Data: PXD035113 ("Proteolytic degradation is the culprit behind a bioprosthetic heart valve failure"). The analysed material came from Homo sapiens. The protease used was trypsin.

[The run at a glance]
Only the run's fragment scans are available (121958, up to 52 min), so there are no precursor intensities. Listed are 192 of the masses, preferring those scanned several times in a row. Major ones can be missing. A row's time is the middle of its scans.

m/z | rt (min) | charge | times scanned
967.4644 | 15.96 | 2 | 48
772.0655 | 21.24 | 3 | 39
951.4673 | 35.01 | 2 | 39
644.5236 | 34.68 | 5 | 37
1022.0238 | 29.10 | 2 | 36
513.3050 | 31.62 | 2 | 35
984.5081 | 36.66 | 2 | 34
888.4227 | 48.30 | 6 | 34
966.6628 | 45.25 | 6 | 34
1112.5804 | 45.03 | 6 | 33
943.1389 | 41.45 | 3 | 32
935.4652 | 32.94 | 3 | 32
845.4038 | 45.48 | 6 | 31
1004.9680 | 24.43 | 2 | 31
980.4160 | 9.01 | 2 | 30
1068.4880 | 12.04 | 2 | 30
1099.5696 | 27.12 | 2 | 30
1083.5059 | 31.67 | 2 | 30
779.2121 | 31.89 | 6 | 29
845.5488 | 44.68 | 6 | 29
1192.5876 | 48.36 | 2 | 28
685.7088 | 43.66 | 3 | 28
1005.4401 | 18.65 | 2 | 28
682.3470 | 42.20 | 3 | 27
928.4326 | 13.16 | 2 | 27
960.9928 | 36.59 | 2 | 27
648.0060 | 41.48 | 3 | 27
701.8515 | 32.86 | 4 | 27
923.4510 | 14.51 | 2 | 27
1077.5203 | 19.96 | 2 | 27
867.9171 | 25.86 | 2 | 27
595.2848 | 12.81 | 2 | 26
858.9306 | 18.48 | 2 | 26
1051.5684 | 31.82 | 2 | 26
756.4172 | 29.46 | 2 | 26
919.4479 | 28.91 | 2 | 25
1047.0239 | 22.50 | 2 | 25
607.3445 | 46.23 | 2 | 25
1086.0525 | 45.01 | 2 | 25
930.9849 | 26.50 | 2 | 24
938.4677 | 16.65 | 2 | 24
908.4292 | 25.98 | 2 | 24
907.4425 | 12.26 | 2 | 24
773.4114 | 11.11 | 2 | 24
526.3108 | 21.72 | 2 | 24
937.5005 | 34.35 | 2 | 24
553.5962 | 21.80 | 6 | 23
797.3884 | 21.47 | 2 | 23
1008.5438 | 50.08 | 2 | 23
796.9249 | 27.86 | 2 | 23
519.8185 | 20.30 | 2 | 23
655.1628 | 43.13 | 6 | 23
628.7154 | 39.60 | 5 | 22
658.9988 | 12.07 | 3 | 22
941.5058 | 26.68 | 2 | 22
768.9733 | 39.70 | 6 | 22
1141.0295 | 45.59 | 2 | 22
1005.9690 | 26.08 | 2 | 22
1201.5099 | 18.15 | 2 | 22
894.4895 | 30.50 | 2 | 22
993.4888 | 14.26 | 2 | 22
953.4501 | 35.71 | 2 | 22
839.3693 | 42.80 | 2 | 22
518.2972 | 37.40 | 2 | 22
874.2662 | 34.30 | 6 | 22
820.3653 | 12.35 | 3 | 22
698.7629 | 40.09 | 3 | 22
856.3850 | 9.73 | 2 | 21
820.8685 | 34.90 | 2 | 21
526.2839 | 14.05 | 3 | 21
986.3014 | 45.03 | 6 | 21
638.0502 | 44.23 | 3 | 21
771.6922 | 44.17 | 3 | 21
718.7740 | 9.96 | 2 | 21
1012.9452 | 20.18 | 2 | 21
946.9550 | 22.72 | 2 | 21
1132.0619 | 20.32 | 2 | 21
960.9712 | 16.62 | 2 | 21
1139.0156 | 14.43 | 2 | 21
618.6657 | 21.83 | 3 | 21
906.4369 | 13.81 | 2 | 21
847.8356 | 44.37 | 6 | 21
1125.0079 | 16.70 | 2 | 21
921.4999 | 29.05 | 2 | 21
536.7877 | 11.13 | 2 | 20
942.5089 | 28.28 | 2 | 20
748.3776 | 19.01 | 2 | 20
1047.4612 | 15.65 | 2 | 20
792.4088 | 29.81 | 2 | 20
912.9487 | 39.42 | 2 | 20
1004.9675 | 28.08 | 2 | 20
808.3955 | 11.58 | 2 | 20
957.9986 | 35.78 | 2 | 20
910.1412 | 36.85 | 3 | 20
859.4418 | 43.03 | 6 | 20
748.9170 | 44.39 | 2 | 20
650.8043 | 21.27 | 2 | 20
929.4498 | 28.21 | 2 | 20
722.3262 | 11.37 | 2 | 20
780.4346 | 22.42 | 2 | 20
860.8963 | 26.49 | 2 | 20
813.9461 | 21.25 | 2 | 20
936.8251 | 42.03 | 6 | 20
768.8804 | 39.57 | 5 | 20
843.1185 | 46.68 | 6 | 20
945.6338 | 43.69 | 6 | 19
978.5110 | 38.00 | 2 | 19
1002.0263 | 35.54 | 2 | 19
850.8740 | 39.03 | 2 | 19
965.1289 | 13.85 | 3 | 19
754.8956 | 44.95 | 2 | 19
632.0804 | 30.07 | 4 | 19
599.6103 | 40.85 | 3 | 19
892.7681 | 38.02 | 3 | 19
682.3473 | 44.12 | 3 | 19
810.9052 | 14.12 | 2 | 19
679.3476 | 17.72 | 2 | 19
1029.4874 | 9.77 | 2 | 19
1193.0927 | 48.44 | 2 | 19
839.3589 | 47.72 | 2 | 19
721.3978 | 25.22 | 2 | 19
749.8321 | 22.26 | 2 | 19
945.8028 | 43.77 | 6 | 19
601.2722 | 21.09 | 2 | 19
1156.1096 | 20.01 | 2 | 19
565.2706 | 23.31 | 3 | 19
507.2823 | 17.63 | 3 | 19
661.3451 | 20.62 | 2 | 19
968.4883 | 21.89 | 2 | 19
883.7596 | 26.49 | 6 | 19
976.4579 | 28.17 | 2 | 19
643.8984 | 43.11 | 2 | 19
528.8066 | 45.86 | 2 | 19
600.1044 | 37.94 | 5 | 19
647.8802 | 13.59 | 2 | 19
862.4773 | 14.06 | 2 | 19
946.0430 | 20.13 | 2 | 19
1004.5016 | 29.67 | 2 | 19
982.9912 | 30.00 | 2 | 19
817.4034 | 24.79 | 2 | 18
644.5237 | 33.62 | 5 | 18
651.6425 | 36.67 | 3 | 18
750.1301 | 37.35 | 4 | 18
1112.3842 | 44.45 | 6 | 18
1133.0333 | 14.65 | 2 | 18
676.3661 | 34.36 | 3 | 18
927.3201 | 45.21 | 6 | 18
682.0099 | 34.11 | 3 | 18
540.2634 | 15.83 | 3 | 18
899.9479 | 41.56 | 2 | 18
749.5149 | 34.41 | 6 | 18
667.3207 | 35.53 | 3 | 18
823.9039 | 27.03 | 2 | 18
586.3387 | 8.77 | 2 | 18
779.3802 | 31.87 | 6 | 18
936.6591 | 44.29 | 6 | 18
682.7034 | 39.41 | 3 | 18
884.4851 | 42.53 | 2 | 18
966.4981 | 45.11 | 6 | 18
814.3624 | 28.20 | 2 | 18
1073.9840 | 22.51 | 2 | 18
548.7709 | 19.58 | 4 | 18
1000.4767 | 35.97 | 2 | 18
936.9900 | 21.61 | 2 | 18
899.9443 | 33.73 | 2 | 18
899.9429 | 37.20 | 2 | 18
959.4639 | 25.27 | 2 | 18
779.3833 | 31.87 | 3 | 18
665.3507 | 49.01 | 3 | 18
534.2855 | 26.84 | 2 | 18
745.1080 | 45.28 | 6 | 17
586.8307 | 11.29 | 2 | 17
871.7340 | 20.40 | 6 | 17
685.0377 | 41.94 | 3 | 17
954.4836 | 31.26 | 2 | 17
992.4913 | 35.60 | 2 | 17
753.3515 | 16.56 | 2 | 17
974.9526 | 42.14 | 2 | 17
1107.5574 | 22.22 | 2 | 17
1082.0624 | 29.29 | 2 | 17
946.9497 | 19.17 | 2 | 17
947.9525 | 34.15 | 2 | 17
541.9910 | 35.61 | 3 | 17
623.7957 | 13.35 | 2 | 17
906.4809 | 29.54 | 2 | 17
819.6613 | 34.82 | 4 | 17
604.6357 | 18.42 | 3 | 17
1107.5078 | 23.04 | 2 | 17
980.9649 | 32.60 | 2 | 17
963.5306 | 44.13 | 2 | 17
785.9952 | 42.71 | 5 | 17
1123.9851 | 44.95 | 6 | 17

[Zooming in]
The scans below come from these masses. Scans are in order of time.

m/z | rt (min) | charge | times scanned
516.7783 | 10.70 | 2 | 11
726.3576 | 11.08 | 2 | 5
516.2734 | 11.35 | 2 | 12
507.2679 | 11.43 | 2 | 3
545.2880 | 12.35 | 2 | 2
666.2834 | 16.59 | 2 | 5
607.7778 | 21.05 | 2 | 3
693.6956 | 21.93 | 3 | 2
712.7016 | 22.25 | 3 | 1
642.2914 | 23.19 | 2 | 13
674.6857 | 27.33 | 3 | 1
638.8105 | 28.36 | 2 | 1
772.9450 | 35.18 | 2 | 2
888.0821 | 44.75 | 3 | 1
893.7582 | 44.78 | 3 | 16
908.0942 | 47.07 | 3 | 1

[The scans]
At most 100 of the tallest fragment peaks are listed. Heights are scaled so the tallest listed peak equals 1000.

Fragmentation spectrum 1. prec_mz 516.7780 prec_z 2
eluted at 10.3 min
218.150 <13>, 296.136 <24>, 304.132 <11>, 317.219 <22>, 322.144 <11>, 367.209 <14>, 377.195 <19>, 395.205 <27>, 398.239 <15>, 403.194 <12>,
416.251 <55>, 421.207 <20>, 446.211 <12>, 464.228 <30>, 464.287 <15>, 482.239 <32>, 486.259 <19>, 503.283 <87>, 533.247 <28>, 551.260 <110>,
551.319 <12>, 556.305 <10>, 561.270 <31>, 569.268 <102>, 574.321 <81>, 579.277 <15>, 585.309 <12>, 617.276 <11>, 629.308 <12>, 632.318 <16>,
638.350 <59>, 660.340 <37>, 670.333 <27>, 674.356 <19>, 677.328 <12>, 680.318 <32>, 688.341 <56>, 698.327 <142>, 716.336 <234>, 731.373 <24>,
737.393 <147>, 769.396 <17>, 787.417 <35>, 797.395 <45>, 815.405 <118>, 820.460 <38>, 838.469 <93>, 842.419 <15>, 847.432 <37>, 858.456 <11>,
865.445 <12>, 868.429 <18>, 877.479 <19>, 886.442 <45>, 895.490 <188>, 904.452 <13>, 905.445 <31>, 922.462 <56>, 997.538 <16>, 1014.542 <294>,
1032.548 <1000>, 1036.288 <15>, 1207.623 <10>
Peak assignments: [(218.150, "y2"), (317.219, "y3"), (464.287, "y4"), (551.319, "y5"), (638.350, "y6"), (838.469, "y8"), (895.490, "y9"), (296.136, "b3"), (395.205, "b4"), (482.239, "b5"), (569.268, "b6"), (716.336, "b7"), (815.405, "b8"), (886.442, "b9"), (820.460, "y8-H2O"), (877.479, "y9-H2O"), (377.195, "b4-H2O"), (464.228, "b5-H2O"), (551.260, "b6-H2O"), (698.327, "b7-H2O"), (797.395, "b8-H2O"), (868.429, "b9-H2O"), (367.209, "a4"), (688.341, "a7"), (1032.548, "p"), (421.207, "int. VSSF")]
What it could be:
1. HGTVSSFVAK	0.99

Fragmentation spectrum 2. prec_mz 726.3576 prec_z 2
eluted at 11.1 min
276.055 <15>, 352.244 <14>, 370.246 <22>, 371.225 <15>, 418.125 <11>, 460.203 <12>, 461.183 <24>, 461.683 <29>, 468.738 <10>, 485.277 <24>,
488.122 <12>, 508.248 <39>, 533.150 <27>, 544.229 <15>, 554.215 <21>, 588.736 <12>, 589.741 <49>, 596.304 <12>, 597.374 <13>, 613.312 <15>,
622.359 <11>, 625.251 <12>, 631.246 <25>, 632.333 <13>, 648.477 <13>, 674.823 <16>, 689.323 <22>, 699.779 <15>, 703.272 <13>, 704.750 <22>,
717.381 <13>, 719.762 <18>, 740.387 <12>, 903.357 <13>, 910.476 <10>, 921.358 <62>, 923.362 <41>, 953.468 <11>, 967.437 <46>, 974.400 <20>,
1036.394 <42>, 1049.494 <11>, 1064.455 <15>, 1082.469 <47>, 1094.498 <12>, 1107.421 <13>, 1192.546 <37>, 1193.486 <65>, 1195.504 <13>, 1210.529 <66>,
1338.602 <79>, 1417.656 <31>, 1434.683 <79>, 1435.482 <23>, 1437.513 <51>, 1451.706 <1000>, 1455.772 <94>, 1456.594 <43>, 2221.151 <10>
Peak assignments: [(967.437, "y8"), (1082.469, "y9"), (1210.529, "y10"), (1338.602, "y11"), (370.246, "b3"), (485.277, "b4"), (1064.455, "y9-H2O"), (1193.486, "y10-NH3"), (1451.706, "p")]
What it could be:
1. LKQN[Deamidated]DFNSVEEK	0.65
2. something unlisted	0.35

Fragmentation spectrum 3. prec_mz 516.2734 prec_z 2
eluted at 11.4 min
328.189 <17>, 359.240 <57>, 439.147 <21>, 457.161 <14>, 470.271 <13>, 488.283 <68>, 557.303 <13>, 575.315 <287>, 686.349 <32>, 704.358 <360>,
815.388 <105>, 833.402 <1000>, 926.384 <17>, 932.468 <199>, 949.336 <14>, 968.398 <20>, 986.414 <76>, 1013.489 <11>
Peak assignments: [(359.240, "y3"), (488.283, "y4"), (575.315, "y5"), (704.358, "y6"), (833.402, "y7"), (932.468, "y8"), (328.189, "b3"), (470.271, "y4-H2O"), (557.303, "y5-H2O"), (686.349, "y6-H2O"), (815.388, "y7-H2O")]
What it could be:
1. VVEESELAR	0.99

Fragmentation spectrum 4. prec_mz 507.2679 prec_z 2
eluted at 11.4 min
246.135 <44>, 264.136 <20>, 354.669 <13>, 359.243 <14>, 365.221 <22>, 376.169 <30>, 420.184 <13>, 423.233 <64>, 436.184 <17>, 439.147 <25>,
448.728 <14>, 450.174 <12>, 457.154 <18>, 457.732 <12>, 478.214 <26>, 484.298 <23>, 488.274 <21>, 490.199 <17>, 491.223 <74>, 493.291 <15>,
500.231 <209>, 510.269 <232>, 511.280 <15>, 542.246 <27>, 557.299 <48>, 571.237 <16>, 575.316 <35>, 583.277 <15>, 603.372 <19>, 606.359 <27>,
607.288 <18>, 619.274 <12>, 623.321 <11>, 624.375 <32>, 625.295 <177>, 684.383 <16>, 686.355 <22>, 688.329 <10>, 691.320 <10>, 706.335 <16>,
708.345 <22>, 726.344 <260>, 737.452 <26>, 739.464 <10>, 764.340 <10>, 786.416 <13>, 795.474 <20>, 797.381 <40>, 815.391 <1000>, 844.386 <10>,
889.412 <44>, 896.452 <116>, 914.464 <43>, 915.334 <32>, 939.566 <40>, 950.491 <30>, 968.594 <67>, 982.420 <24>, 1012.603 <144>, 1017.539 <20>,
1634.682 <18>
Peak assignments: [(359.243, "y3"), (488.274, "y4"), (575.316, "y5"), (686.355, "y6"), (815.391, "y7"), (914.464, "y8"), (457.732, "y8++"), (557.299, "y5-H2O"), (797.381, "y7-H2O"), (896.452, "y8-H2O"), (448.728, "y8-H2O++"), (457.154, "int. EE[Dehydrated]SE")]
What it could be:
1. VVEE[Dehydrated]SELAR	0.35
2. VVEES[Dehydrated]ELAR	0.30
3. VVE[Dehydrated]ESELAR	0.20
4. something unlisted	0.15
These differ only in where the modification sits.

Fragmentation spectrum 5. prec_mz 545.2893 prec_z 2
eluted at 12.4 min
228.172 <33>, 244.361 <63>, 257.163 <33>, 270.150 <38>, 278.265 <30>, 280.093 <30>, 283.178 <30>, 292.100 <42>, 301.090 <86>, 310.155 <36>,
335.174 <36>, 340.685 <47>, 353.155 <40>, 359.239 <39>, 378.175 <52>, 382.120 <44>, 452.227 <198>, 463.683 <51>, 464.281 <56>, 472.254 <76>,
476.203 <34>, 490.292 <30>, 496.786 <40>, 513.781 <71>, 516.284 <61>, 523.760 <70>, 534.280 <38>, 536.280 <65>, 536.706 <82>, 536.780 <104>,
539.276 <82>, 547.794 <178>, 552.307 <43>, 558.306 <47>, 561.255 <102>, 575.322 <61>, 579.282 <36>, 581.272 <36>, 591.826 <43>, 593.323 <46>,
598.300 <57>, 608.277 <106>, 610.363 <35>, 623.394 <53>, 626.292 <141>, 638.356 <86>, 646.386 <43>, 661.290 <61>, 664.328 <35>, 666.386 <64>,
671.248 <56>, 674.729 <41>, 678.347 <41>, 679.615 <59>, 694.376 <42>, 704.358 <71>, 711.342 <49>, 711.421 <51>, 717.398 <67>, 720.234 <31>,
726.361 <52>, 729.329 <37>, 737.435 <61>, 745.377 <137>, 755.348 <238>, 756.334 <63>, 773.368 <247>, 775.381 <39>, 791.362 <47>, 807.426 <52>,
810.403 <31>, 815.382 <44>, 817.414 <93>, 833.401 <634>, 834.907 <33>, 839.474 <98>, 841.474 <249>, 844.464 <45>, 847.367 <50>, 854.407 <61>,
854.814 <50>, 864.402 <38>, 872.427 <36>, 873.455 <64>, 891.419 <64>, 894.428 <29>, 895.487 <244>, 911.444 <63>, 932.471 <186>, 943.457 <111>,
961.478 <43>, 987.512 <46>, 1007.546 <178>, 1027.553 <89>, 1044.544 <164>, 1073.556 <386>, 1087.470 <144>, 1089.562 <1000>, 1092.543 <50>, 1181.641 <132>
Peak assignments: [(464.281, "y4"), (638.356, "y6"), (895.487, "y9"), (353.155, "b3"), (452.227, "b4"), (626.292, "b6"), (773.368, "b7"), (872.427, "b8"), (943.457, "b9"), (608.277, "b6-H2O"), (755.348, "b7-H2O"), (378.175, "b7-H2O++"), (854.407, "b8-H2O"), (536.280, "p-H2O++"), (536.780, "p-NH3++")]
What it could be:
1. H[Carbamidomethyl]GTVSSFVAK	0.45
2. [Carbamidomethyl]-HGTVSSFVAK	0.25
3. something unlisted	0.30
These differ only in where the modification sits.

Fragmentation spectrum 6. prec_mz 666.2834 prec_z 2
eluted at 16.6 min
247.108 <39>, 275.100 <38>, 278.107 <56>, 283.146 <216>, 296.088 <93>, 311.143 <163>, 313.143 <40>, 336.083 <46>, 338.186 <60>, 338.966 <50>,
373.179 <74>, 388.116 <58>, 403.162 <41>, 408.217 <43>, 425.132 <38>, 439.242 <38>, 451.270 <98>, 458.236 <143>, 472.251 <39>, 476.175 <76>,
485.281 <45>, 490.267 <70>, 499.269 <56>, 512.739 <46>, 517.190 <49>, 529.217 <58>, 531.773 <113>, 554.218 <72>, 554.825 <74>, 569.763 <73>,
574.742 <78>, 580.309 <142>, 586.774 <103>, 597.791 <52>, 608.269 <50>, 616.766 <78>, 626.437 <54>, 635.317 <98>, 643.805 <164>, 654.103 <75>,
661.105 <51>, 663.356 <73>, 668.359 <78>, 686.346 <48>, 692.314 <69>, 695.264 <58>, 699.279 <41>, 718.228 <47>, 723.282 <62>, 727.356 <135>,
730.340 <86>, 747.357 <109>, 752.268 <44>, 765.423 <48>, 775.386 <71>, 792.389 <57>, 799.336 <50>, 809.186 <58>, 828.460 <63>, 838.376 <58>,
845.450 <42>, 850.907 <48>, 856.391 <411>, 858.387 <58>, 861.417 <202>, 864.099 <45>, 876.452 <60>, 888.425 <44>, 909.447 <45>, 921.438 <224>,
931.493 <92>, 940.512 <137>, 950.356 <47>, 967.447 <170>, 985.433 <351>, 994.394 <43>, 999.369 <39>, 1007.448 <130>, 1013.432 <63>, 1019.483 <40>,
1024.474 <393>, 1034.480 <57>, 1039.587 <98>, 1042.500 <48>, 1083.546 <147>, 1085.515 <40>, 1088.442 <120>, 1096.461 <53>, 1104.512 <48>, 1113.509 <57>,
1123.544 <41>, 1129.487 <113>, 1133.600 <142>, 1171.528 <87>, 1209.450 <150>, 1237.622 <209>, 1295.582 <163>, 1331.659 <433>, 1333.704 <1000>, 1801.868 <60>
Peak assignments: [(338.186, "y2"), (451.270, "y3"), (580.309, "y4"), (727.356, "y5"), (856.391, "y6"), (985.433, "y7"), (1113.509, "y8"), (476.175, "b3"), (752.268, "b5"), (994.394, "b7"), (663.356, "y5-CH4SO"), (838.376, "y6-H2O"), (921.438, "y7-CH4SO"), (967.447, "y7-H2O"), (1096.461, "y8-NH3")]
What it could be:
1. W[Dioxidation]QEEM[Oxidation]ELYR	0.90

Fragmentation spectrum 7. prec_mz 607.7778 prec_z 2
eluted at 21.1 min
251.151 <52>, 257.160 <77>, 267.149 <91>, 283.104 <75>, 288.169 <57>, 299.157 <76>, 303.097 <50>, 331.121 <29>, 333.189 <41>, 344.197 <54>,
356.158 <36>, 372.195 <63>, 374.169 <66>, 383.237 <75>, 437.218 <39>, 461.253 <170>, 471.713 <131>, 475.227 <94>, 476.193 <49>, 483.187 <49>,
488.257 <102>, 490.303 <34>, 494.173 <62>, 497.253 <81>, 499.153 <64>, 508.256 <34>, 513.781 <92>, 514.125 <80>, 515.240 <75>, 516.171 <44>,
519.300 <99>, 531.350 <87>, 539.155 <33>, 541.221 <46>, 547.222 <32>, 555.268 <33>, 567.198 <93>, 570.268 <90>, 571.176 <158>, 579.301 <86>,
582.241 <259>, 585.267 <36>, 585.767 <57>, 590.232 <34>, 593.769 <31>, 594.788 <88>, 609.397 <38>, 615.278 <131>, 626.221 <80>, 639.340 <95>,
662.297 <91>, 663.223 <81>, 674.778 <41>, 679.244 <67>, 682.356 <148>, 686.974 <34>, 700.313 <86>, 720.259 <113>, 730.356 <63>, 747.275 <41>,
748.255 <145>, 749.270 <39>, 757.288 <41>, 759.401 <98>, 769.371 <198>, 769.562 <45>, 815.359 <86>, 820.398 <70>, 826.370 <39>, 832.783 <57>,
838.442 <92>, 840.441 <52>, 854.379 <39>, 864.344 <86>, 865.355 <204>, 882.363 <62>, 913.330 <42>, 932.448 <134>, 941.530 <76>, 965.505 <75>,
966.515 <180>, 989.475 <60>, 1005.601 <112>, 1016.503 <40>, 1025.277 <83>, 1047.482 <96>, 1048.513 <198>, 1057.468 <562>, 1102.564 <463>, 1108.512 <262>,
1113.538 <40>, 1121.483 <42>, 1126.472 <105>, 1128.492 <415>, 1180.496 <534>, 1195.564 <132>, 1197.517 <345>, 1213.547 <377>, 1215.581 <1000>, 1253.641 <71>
Peak assignments: [(333.189, "y2"), (519.300, "y4"), (682.356, "y5"), (932.448, "y7"), (515.240, "y8++"), (283.104, "b3"), (882.363, "b8"), (516.171, "b5-NH3"), (679.244, "b6-NH3"), (864.344, "b8-H2O")]
What it could be:
1. NAD[Dehydrated]YSYSVWK	0.30
2. something unlisted	0.70

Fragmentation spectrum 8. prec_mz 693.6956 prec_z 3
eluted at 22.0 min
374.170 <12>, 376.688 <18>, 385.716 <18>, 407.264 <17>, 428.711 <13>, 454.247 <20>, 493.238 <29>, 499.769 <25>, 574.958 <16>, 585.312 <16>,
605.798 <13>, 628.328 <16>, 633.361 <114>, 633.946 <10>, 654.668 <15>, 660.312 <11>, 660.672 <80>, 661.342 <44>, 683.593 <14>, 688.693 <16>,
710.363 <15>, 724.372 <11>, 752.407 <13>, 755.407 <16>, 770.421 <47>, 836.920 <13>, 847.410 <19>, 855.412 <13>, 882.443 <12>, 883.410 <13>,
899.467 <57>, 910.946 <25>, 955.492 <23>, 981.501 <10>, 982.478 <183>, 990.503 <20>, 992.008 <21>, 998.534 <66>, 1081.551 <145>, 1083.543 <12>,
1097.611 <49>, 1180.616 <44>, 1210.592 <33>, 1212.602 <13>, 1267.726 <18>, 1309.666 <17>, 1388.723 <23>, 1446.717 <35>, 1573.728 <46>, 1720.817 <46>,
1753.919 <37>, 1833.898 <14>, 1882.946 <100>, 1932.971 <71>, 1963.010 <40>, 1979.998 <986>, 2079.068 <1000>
Peak assignments: [(407.264, "y3"), (633.361, "y5"), (770.421, "y6"), (385.716, "y6++"), (899.467, "y7"), (998.534, "y8"), (499.769, "y8++"), (1097.611, "y9"), (1753.919, "y15"), (585.312, "y15+++"), (1882.946, "y16"), (1979.998, "y17"), (990.503, "y17++"), (660.672, "y17+++"), (982.478, "b9"), (1081.551, "b10"), (1180.616, "b11"), (1309.666, "b12"), (1446.717, "b13"), (836.920, "b15++"), (1932.971, "b17"), (752.407, "y6-H2O"), (882.443, "y7-NH3"), (981.501, "y8-NH3"), (1963.010, "y17-NH3"), (2079.068, "p"), (374.170, "int. PEF")]
What it could be:
1. VPEARPNSMVVEHPEFLK	0.99

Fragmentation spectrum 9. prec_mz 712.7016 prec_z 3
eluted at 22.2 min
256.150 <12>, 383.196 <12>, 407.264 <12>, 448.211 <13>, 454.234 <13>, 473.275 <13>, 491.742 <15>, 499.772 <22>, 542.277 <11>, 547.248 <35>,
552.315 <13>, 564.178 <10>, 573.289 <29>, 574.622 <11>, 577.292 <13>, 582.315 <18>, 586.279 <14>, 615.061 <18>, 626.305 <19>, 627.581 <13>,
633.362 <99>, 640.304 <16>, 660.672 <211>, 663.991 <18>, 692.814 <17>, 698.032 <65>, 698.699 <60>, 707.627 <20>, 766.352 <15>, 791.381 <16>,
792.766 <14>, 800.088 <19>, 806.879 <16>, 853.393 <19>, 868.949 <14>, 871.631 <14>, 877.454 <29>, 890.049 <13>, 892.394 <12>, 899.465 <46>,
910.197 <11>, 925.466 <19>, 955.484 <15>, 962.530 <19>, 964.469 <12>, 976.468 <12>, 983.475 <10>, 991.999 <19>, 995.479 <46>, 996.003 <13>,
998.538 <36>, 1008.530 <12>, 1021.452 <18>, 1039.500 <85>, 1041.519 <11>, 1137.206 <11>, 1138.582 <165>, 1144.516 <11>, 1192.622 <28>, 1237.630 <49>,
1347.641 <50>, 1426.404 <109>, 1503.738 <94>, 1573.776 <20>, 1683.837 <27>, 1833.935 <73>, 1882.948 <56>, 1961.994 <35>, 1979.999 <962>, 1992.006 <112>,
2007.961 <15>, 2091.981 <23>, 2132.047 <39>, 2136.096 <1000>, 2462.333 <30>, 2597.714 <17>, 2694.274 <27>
Against scan 8, this peptide measures about 57.02 Da heavier. Recurring here: that scan's y3, y5, y7, y8, y8++, y16, y17 and y17+++. Shifted by that mass: that scan's b9 to 1039.500, b10 to 1138.582, b11 to 1237.630, b13 to 1503.738.
Peak assignments: [(407.264, "y3"), (633.362, "y5"), (899.465, "y7"), (998.538, "y8"), (499.772, "y8++"), (877.454, "y15++"), (1882.948, "y16"), (1979.999, "y17"), (660.672, "y17+++"), (383.196, "b3"), (454.234, "b4"), (1039.500, "b9"), (1138.582, "b10"), (1237.630, "b11"), (1503.738, "b13"), (995.479, "b17++"), (868.949, "y15-NH3++"), (1961.994, "y17-H2O"), (2136.096, "p")]
What it could be:
1. [Carbamidomethyl]-VPEARPNSMVVEHPEFLK	0.85
2. something unlisted	0.15

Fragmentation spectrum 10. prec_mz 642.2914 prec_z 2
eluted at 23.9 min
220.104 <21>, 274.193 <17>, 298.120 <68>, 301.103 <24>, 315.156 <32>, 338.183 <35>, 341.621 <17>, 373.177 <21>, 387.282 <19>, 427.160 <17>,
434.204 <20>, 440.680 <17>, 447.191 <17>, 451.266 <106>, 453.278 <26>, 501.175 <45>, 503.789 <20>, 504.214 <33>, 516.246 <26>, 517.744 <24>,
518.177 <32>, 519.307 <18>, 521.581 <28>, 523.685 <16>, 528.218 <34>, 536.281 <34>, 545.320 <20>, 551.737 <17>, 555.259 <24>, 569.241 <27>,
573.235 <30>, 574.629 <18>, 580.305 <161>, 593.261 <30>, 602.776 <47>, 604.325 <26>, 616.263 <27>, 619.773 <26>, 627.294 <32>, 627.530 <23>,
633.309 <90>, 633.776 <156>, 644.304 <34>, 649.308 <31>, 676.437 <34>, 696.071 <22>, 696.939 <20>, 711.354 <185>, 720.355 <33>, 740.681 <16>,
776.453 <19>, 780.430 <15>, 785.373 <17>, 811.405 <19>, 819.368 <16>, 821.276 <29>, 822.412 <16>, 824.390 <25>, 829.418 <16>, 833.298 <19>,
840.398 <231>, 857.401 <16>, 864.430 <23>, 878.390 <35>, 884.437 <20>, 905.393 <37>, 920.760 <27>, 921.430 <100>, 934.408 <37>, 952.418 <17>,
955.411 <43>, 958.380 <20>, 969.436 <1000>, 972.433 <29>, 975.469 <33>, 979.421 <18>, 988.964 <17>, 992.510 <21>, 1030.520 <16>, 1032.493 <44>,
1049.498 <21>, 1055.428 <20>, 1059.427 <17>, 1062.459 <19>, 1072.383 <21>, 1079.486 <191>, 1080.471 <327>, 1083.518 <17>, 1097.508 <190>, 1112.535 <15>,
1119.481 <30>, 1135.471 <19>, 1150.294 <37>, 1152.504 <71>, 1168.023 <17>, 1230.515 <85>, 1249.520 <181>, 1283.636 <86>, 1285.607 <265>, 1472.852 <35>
Against scan 6, the neutral mass is about 47.98 Da lighter. The peaks in common include that scan's y2, y3 and y4.
Peak assignments: [(338.183, "y2"), (451.266, "y3"), (580.305, "y4"), (711.354, "y5"), (840.398, "y6"), (969.436, "y7"), (1097.508, "y8"), (573.235, "b4"), (833.298, "b6"), (952.418, "y7-NH3"), (1079.486, "y8-H2O"), (1080.471, "y8-NH3"), (298.120, "b2-NH3"), (427.160, "b3-NH3"), (633.776, "p-NH3++")]
What it could be:
1. WQEEMELYR	0.99

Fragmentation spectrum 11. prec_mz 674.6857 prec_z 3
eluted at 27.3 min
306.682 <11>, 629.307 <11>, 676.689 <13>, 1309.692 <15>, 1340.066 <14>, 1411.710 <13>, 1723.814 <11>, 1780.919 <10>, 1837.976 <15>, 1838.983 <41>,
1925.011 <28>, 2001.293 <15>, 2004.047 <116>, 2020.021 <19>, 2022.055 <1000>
Peak assignments: [(306.682, "y5++"), (1309.692, "y11"), (1780.919, "y16"), (1837.976, "y17"), (1925.011, "y18"), (2022.055, "p")]
What it could be:
1. PSGGPGFLSIERPDSRPPR	0.80
2. something unlisted	0.20

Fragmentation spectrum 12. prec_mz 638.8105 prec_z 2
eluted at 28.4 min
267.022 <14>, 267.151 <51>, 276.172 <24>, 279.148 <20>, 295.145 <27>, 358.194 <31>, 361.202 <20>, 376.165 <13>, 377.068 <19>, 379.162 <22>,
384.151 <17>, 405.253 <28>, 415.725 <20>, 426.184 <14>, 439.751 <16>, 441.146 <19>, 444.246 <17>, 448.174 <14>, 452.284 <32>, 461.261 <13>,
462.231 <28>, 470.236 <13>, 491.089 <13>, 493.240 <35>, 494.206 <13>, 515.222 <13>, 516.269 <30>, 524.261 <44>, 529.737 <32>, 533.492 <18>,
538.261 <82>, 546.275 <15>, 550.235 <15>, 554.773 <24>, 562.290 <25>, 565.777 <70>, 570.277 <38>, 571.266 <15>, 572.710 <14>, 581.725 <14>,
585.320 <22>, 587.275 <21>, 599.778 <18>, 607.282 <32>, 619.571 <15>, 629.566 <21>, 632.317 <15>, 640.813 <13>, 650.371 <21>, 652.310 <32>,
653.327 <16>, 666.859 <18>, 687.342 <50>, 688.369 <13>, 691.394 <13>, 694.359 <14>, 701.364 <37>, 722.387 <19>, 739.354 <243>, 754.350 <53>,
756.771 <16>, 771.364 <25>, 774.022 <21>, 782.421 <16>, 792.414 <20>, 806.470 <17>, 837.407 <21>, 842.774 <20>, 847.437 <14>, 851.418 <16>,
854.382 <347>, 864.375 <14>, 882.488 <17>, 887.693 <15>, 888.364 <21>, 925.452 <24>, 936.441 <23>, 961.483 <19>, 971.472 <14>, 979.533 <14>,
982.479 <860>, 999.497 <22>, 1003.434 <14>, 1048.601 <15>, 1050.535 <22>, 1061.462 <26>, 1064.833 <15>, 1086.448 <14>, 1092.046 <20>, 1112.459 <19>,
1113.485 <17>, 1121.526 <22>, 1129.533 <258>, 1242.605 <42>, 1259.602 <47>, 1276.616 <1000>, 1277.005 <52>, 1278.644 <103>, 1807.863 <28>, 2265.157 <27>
Peak assignments: [(361.202, "y2"), (524.261, "y3"), (652.310, "y4"), (739.354, "y5"), (854.382, "y6"), (982.479, "y7"), (1129.533, "y8"), (295.145, "b2"), (538.261, "b4"), (607.282, "b5-H2O"), (267.151, "a2"), (1276.616, "p"), (276.172, "int. FK"), (379.162, "int. SQY")]
What it could be:
1. FFKDSQYWR	0.99

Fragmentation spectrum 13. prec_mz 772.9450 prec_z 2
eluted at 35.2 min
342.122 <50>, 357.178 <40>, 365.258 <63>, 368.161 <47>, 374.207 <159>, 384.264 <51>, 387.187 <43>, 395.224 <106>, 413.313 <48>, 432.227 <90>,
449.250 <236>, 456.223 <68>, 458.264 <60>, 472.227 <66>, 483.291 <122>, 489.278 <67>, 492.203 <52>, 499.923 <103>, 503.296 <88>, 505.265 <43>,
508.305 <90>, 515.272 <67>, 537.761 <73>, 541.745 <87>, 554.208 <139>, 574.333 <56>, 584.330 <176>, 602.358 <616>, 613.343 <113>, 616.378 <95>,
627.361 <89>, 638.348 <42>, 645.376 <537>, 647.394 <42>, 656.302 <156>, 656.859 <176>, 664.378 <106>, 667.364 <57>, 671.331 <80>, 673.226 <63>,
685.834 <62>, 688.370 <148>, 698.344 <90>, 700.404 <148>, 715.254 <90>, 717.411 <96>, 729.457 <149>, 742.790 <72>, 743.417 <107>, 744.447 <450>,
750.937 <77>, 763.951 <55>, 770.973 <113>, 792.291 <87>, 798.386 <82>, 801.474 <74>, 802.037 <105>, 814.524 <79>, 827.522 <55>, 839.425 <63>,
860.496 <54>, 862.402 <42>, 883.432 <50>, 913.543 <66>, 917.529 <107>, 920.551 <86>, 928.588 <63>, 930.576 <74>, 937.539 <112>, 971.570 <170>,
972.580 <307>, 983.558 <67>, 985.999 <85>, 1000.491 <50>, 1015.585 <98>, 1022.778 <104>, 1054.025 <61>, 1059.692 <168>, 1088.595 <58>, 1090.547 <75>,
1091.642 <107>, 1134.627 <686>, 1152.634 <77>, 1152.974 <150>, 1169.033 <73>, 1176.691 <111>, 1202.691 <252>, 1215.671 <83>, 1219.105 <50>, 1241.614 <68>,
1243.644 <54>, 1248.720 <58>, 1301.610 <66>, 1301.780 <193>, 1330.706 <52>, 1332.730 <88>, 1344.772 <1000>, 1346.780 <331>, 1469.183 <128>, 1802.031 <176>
Peak assignments: [(449.250, "y3"), (645.376, "y5"), (744.447, "y6"), (971.570, "y8"), (1134.627, "y9"), (1344.772, "y11"), (574.333, "b5"), (688.370, "b6"), (432.227, "y3-NH3"), (664.378, "y11-NH3++"), (671.331, "b6-NH3"), (763.951, "p-H2O++"), (374.207, "int. PIY"), (700.404, "int. PIYNLV")]
What it could be:
1. LSPIYNLVPVK[Carbamyl]MK	0.75
2. LSPIYNLVPVKMK[Carbamyl]	0.15
These differ only in where the modification sits.

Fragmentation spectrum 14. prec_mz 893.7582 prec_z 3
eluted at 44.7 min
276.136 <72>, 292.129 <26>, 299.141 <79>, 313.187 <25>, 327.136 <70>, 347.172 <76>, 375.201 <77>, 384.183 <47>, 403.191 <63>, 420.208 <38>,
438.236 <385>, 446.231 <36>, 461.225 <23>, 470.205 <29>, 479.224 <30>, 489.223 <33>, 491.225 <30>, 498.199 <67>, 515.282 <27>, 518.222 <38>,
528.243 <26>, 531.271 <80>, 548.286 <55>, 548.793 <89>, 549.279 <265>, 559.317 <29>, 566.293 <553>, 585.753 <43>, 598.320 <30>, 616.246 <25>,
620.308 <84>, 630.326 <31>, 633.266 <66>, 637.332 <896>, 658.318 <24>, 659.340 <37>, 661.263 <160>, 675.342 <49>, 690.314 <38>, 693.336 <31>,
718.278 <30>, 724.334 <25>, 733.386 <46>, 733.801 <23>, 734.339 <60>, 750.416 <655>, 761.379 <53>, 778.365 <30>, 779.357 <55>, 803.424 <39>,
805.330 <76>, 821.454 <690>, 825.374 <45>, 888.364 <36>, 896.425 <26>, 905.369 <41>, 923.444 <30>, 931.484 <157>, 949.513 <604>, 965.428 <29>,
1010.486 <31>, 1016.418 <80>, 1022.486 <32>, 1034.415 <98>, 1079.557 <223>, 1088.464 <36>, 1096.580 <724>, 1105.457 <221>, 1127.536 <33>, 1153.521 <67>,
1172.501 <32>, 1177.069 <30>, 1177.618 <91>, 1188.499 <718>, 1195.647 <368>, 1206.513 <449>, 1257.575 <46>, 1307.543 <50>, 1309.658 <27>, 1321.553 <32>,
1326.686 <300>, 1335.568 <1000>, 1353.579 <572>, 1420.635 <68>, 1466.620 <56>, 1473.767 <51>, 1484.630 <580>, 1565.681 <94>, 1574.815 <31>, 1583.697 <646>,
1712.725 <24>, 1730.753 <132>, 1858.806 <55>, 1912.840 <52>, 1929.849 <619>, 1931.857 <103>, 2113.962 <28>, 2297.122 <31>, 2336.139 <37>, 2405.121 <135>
Peak assignments: [(438.236, "y3"), (566.293, "y4"), (637.332, "y5"), (750.416, "y6"), (821.454, "y7"), (949.513, "y8"), (1096.580, "y9"), (548.793, "y9++"), (1195.647, "y10"), (598.320, "y10++"), (1326.686, "y11"), (1473.767, "y12"), (1574.815, "y13"), (1177.069, "y22++"), (327.136, "b2"), (498.199, "b5"), (661.263, "b6"), (718.278, "b7"), (1034.415, "b10"), (1105.457, "b11"), (1206.513, "b12"), (1353.579, "b13"), (1484.630, "b14"), (1583.697, "b15"), (1730.753, "b16"), (1858.806, "b17"), (1929.849, "b18"), (2113.962, "b20"), (2405.121, "b22"), (548.286, "y4-H2O"), (620.308, "y5-NH3"), (733.386, "y6-NH3"), (1079.557, "y9-NH3"), (1309.658, "y11-NH3"), (2336.139, "y22-NH3"), (888.364, "b9-H2O"), (1016.418, "b10-H2O"), (1188.499, "b12-H2O"), (1335.568, "b13-H2O"), (1466.620, "b14-H2O"), (1565.681, "b15-H2O"), (1712.725, "b16-H2O"), (1912.840, "b18-NH3"), (299.141, "a2"), (470.205, "a5"), (633.266, "a6"), (276.136, "int. FQ"), (292.129, "int. QY"), (313.187, "int. QAL"), (347.172, "int. FQA"), (375.201, "int. VFQ"), (491.225, "int. AQYQ")]
What it could be:
1. YYGGGYGSTQATFMVFQALAQYQK	0.99

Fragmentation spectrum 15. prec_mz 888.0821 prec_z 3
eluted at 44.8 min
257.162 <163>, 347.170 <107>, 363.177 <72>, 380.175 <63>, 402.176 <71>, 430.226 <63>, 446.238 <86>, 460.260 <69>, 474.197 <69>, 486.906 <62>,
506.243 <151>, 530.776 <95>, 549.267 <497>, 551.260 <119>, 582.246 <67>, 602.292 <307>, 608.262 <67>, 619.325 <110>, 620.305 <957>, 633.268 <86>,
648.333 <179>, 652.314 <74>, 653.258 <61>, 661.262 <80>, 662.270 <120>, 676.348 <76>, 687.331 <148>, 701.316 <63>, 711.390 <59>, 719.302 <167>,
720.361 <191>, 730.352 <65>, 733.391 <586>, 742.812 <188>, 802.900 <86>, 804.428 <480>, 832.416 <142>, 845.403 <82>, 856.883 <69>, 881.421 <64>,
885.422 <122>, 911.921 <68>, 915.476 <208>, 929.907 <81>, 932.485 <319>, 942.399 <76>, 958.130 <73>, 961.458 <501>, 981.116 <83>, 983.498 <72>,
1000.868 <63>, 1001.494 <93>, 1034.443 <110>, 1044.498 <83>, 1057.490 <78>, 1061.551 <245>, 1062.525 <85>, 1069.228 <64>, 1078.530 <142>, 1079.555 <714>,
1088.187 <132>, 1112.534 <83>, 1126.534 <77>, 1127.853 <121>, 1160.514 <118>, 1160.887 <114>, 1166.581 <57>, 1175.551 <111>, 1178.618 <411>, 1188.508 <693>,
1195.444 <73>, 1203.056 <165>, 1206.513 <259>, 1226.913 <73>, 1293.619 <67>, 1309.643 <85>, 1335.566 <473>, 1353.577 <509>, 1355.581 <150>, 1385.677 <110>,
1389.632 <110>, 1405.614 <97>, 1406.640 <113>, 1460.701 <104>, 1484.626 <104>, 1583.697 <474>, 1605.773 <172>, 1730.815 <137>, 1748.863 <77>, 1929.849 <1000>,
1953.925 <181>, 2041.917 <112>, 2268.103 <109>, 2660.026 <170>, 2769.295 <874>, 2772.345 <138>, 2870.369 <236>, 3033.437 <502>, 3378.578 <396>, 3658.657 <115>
Peak assignments: [(549.267, "y4"), (620.305, "y5"), (733.391, "y6"), (804.428, "y7"), (932.485, "y8"), (1079.555, "y9"), (1178.618, "y10"), (1001.494, "y18++"), (661.262, "b6"), (1206.513, "b12"), (1353.577, "b13"), (1484.626, "b14"), (1583.697, "b15"), (1929.849, "b18"), (257.162, "y2-H2O"), (1062.525, "y9-NH3"), (720.361, "y12-NH3++"), (1188.508, "b12-H2O"), (1335.566, "b13-H2O"), (633.268, "a6"), (347.170, "int. FQA"), (446.238, "int. VFQA"), (460.260, "int. FQAL"), (474.197, "int. AQ[Ammonia-loss]YQ"), (506.243, "int. MVFQ")]
What it could be:
1. YYGGGYGSTQATFMVFQALAQ[Ammonia-loss]YQK	0.30
2. YYGGGYGSTQATFMVFQALAQYQ[Ammonia-loss]K	0.05
3. something unlisted	0.65
These differ only in where the modification sits.

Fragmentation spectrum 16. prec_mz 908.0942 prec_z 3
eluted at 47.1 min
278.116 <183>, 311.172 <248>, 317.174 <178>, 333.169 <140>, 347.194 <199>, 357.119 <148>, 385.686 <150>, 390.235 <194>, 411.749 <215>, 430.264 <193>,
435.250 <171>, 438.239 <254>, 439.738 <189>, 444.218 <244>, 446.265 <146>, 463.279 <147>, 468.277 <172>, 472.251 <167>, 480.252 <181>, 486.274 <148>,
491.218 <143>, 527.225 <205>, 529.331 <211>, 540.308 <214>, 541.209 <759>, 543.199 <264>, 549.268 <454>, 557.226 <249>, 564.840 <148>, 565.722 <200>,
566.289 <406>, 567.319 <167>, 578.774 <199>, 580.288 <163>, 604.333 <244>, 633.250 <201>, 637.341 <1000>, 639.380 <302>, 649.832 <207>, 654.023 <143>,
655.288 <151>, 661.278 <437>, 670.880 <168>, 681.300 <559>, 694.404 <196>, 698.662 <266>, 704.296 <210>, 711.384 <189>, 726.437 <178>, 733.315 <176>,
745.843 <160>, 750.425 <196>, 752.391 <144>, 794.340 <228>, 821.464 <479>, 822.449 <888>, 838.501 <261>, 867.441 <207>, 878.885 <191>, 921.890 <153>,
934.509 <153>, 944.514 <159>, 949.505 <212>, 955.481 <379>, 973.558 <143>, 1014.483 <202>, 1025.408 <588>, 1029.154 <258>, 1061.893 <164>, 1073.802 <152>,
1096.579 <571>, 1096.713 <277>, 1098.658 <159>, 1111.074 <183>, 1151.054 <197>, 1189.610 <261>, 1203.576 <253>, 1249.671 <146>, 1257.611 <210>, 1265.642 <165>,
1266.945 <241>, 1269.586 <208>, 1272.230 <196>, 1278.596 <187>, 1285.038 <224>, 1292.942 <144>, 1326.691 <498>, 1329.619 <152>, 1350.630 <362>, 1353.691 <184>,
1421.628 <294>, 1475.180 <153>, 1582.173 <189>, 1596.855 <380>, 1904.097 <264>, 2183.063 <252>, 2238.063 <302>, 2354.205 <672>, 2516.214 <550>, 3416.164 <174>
Peak assignments: [(438.239, "y3"), (566.289, "y4"), (637.341, "y5"), (750.425, "y6"), (821.464, "y7"), (949.505, "y8"), (1096.579, "y9"), (1326.691, "y11"), (2516.214, "y23"), (541.209, "b5"), (549.268, "y4-NH3"), (278.116, "int. YGG")]
What it could be:
1. [Carbamyl]-YYGGGYGSTQATFMVFQALAQYQK	0.40
2. something unlisted	0.60

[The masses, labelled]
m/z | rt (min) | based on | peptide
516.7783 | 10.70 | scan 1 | HGTVSSFVAK
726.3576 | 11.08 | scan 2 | LKQN[Deamidated]DFNSVEEK (uncertain)
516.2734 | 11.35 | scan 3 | VVEESELAR
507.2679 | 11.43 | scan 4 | VVEE[Dehydrated]SELAR (site uncertain)
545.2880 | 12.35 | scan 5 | H[Carbamidomethyl]GTVSSFVAK (only a guess)
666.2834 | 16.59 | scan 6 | W[Dioxidation]QEEM[Oxidation]ELYR
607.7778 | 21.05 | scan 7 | NAD[Dehydrated]YSYSVWK (only a guess)
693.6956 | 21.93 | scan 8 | VPEARPNSMVVEHPEFLK
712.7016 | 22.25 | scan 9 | [Carbamidomethyl]-VPEARPNSMVVEHPEFLK
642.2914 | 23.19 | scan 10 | WQEEMELYR
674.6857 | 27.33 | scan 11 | PSGGPGFLSIERPDSRPPR (uncertain)
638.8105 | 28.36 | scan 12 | FFKDSQYWR
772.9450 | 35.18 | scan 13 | LSPIYNLVPVK[Carbamyl]MK (site uncertain)
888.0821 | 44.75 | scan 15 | YYGGGYGSTQATFMVFQALAQ[Ammonia-loss]YQK (only a guess)
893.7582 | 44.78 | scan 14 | YYGGGYGSTQATFMVFQALAQYQK
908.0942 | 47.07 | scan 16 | [Carbamyl]-YYGGGYGSTQATFMVFQALAQYQK (only a guess)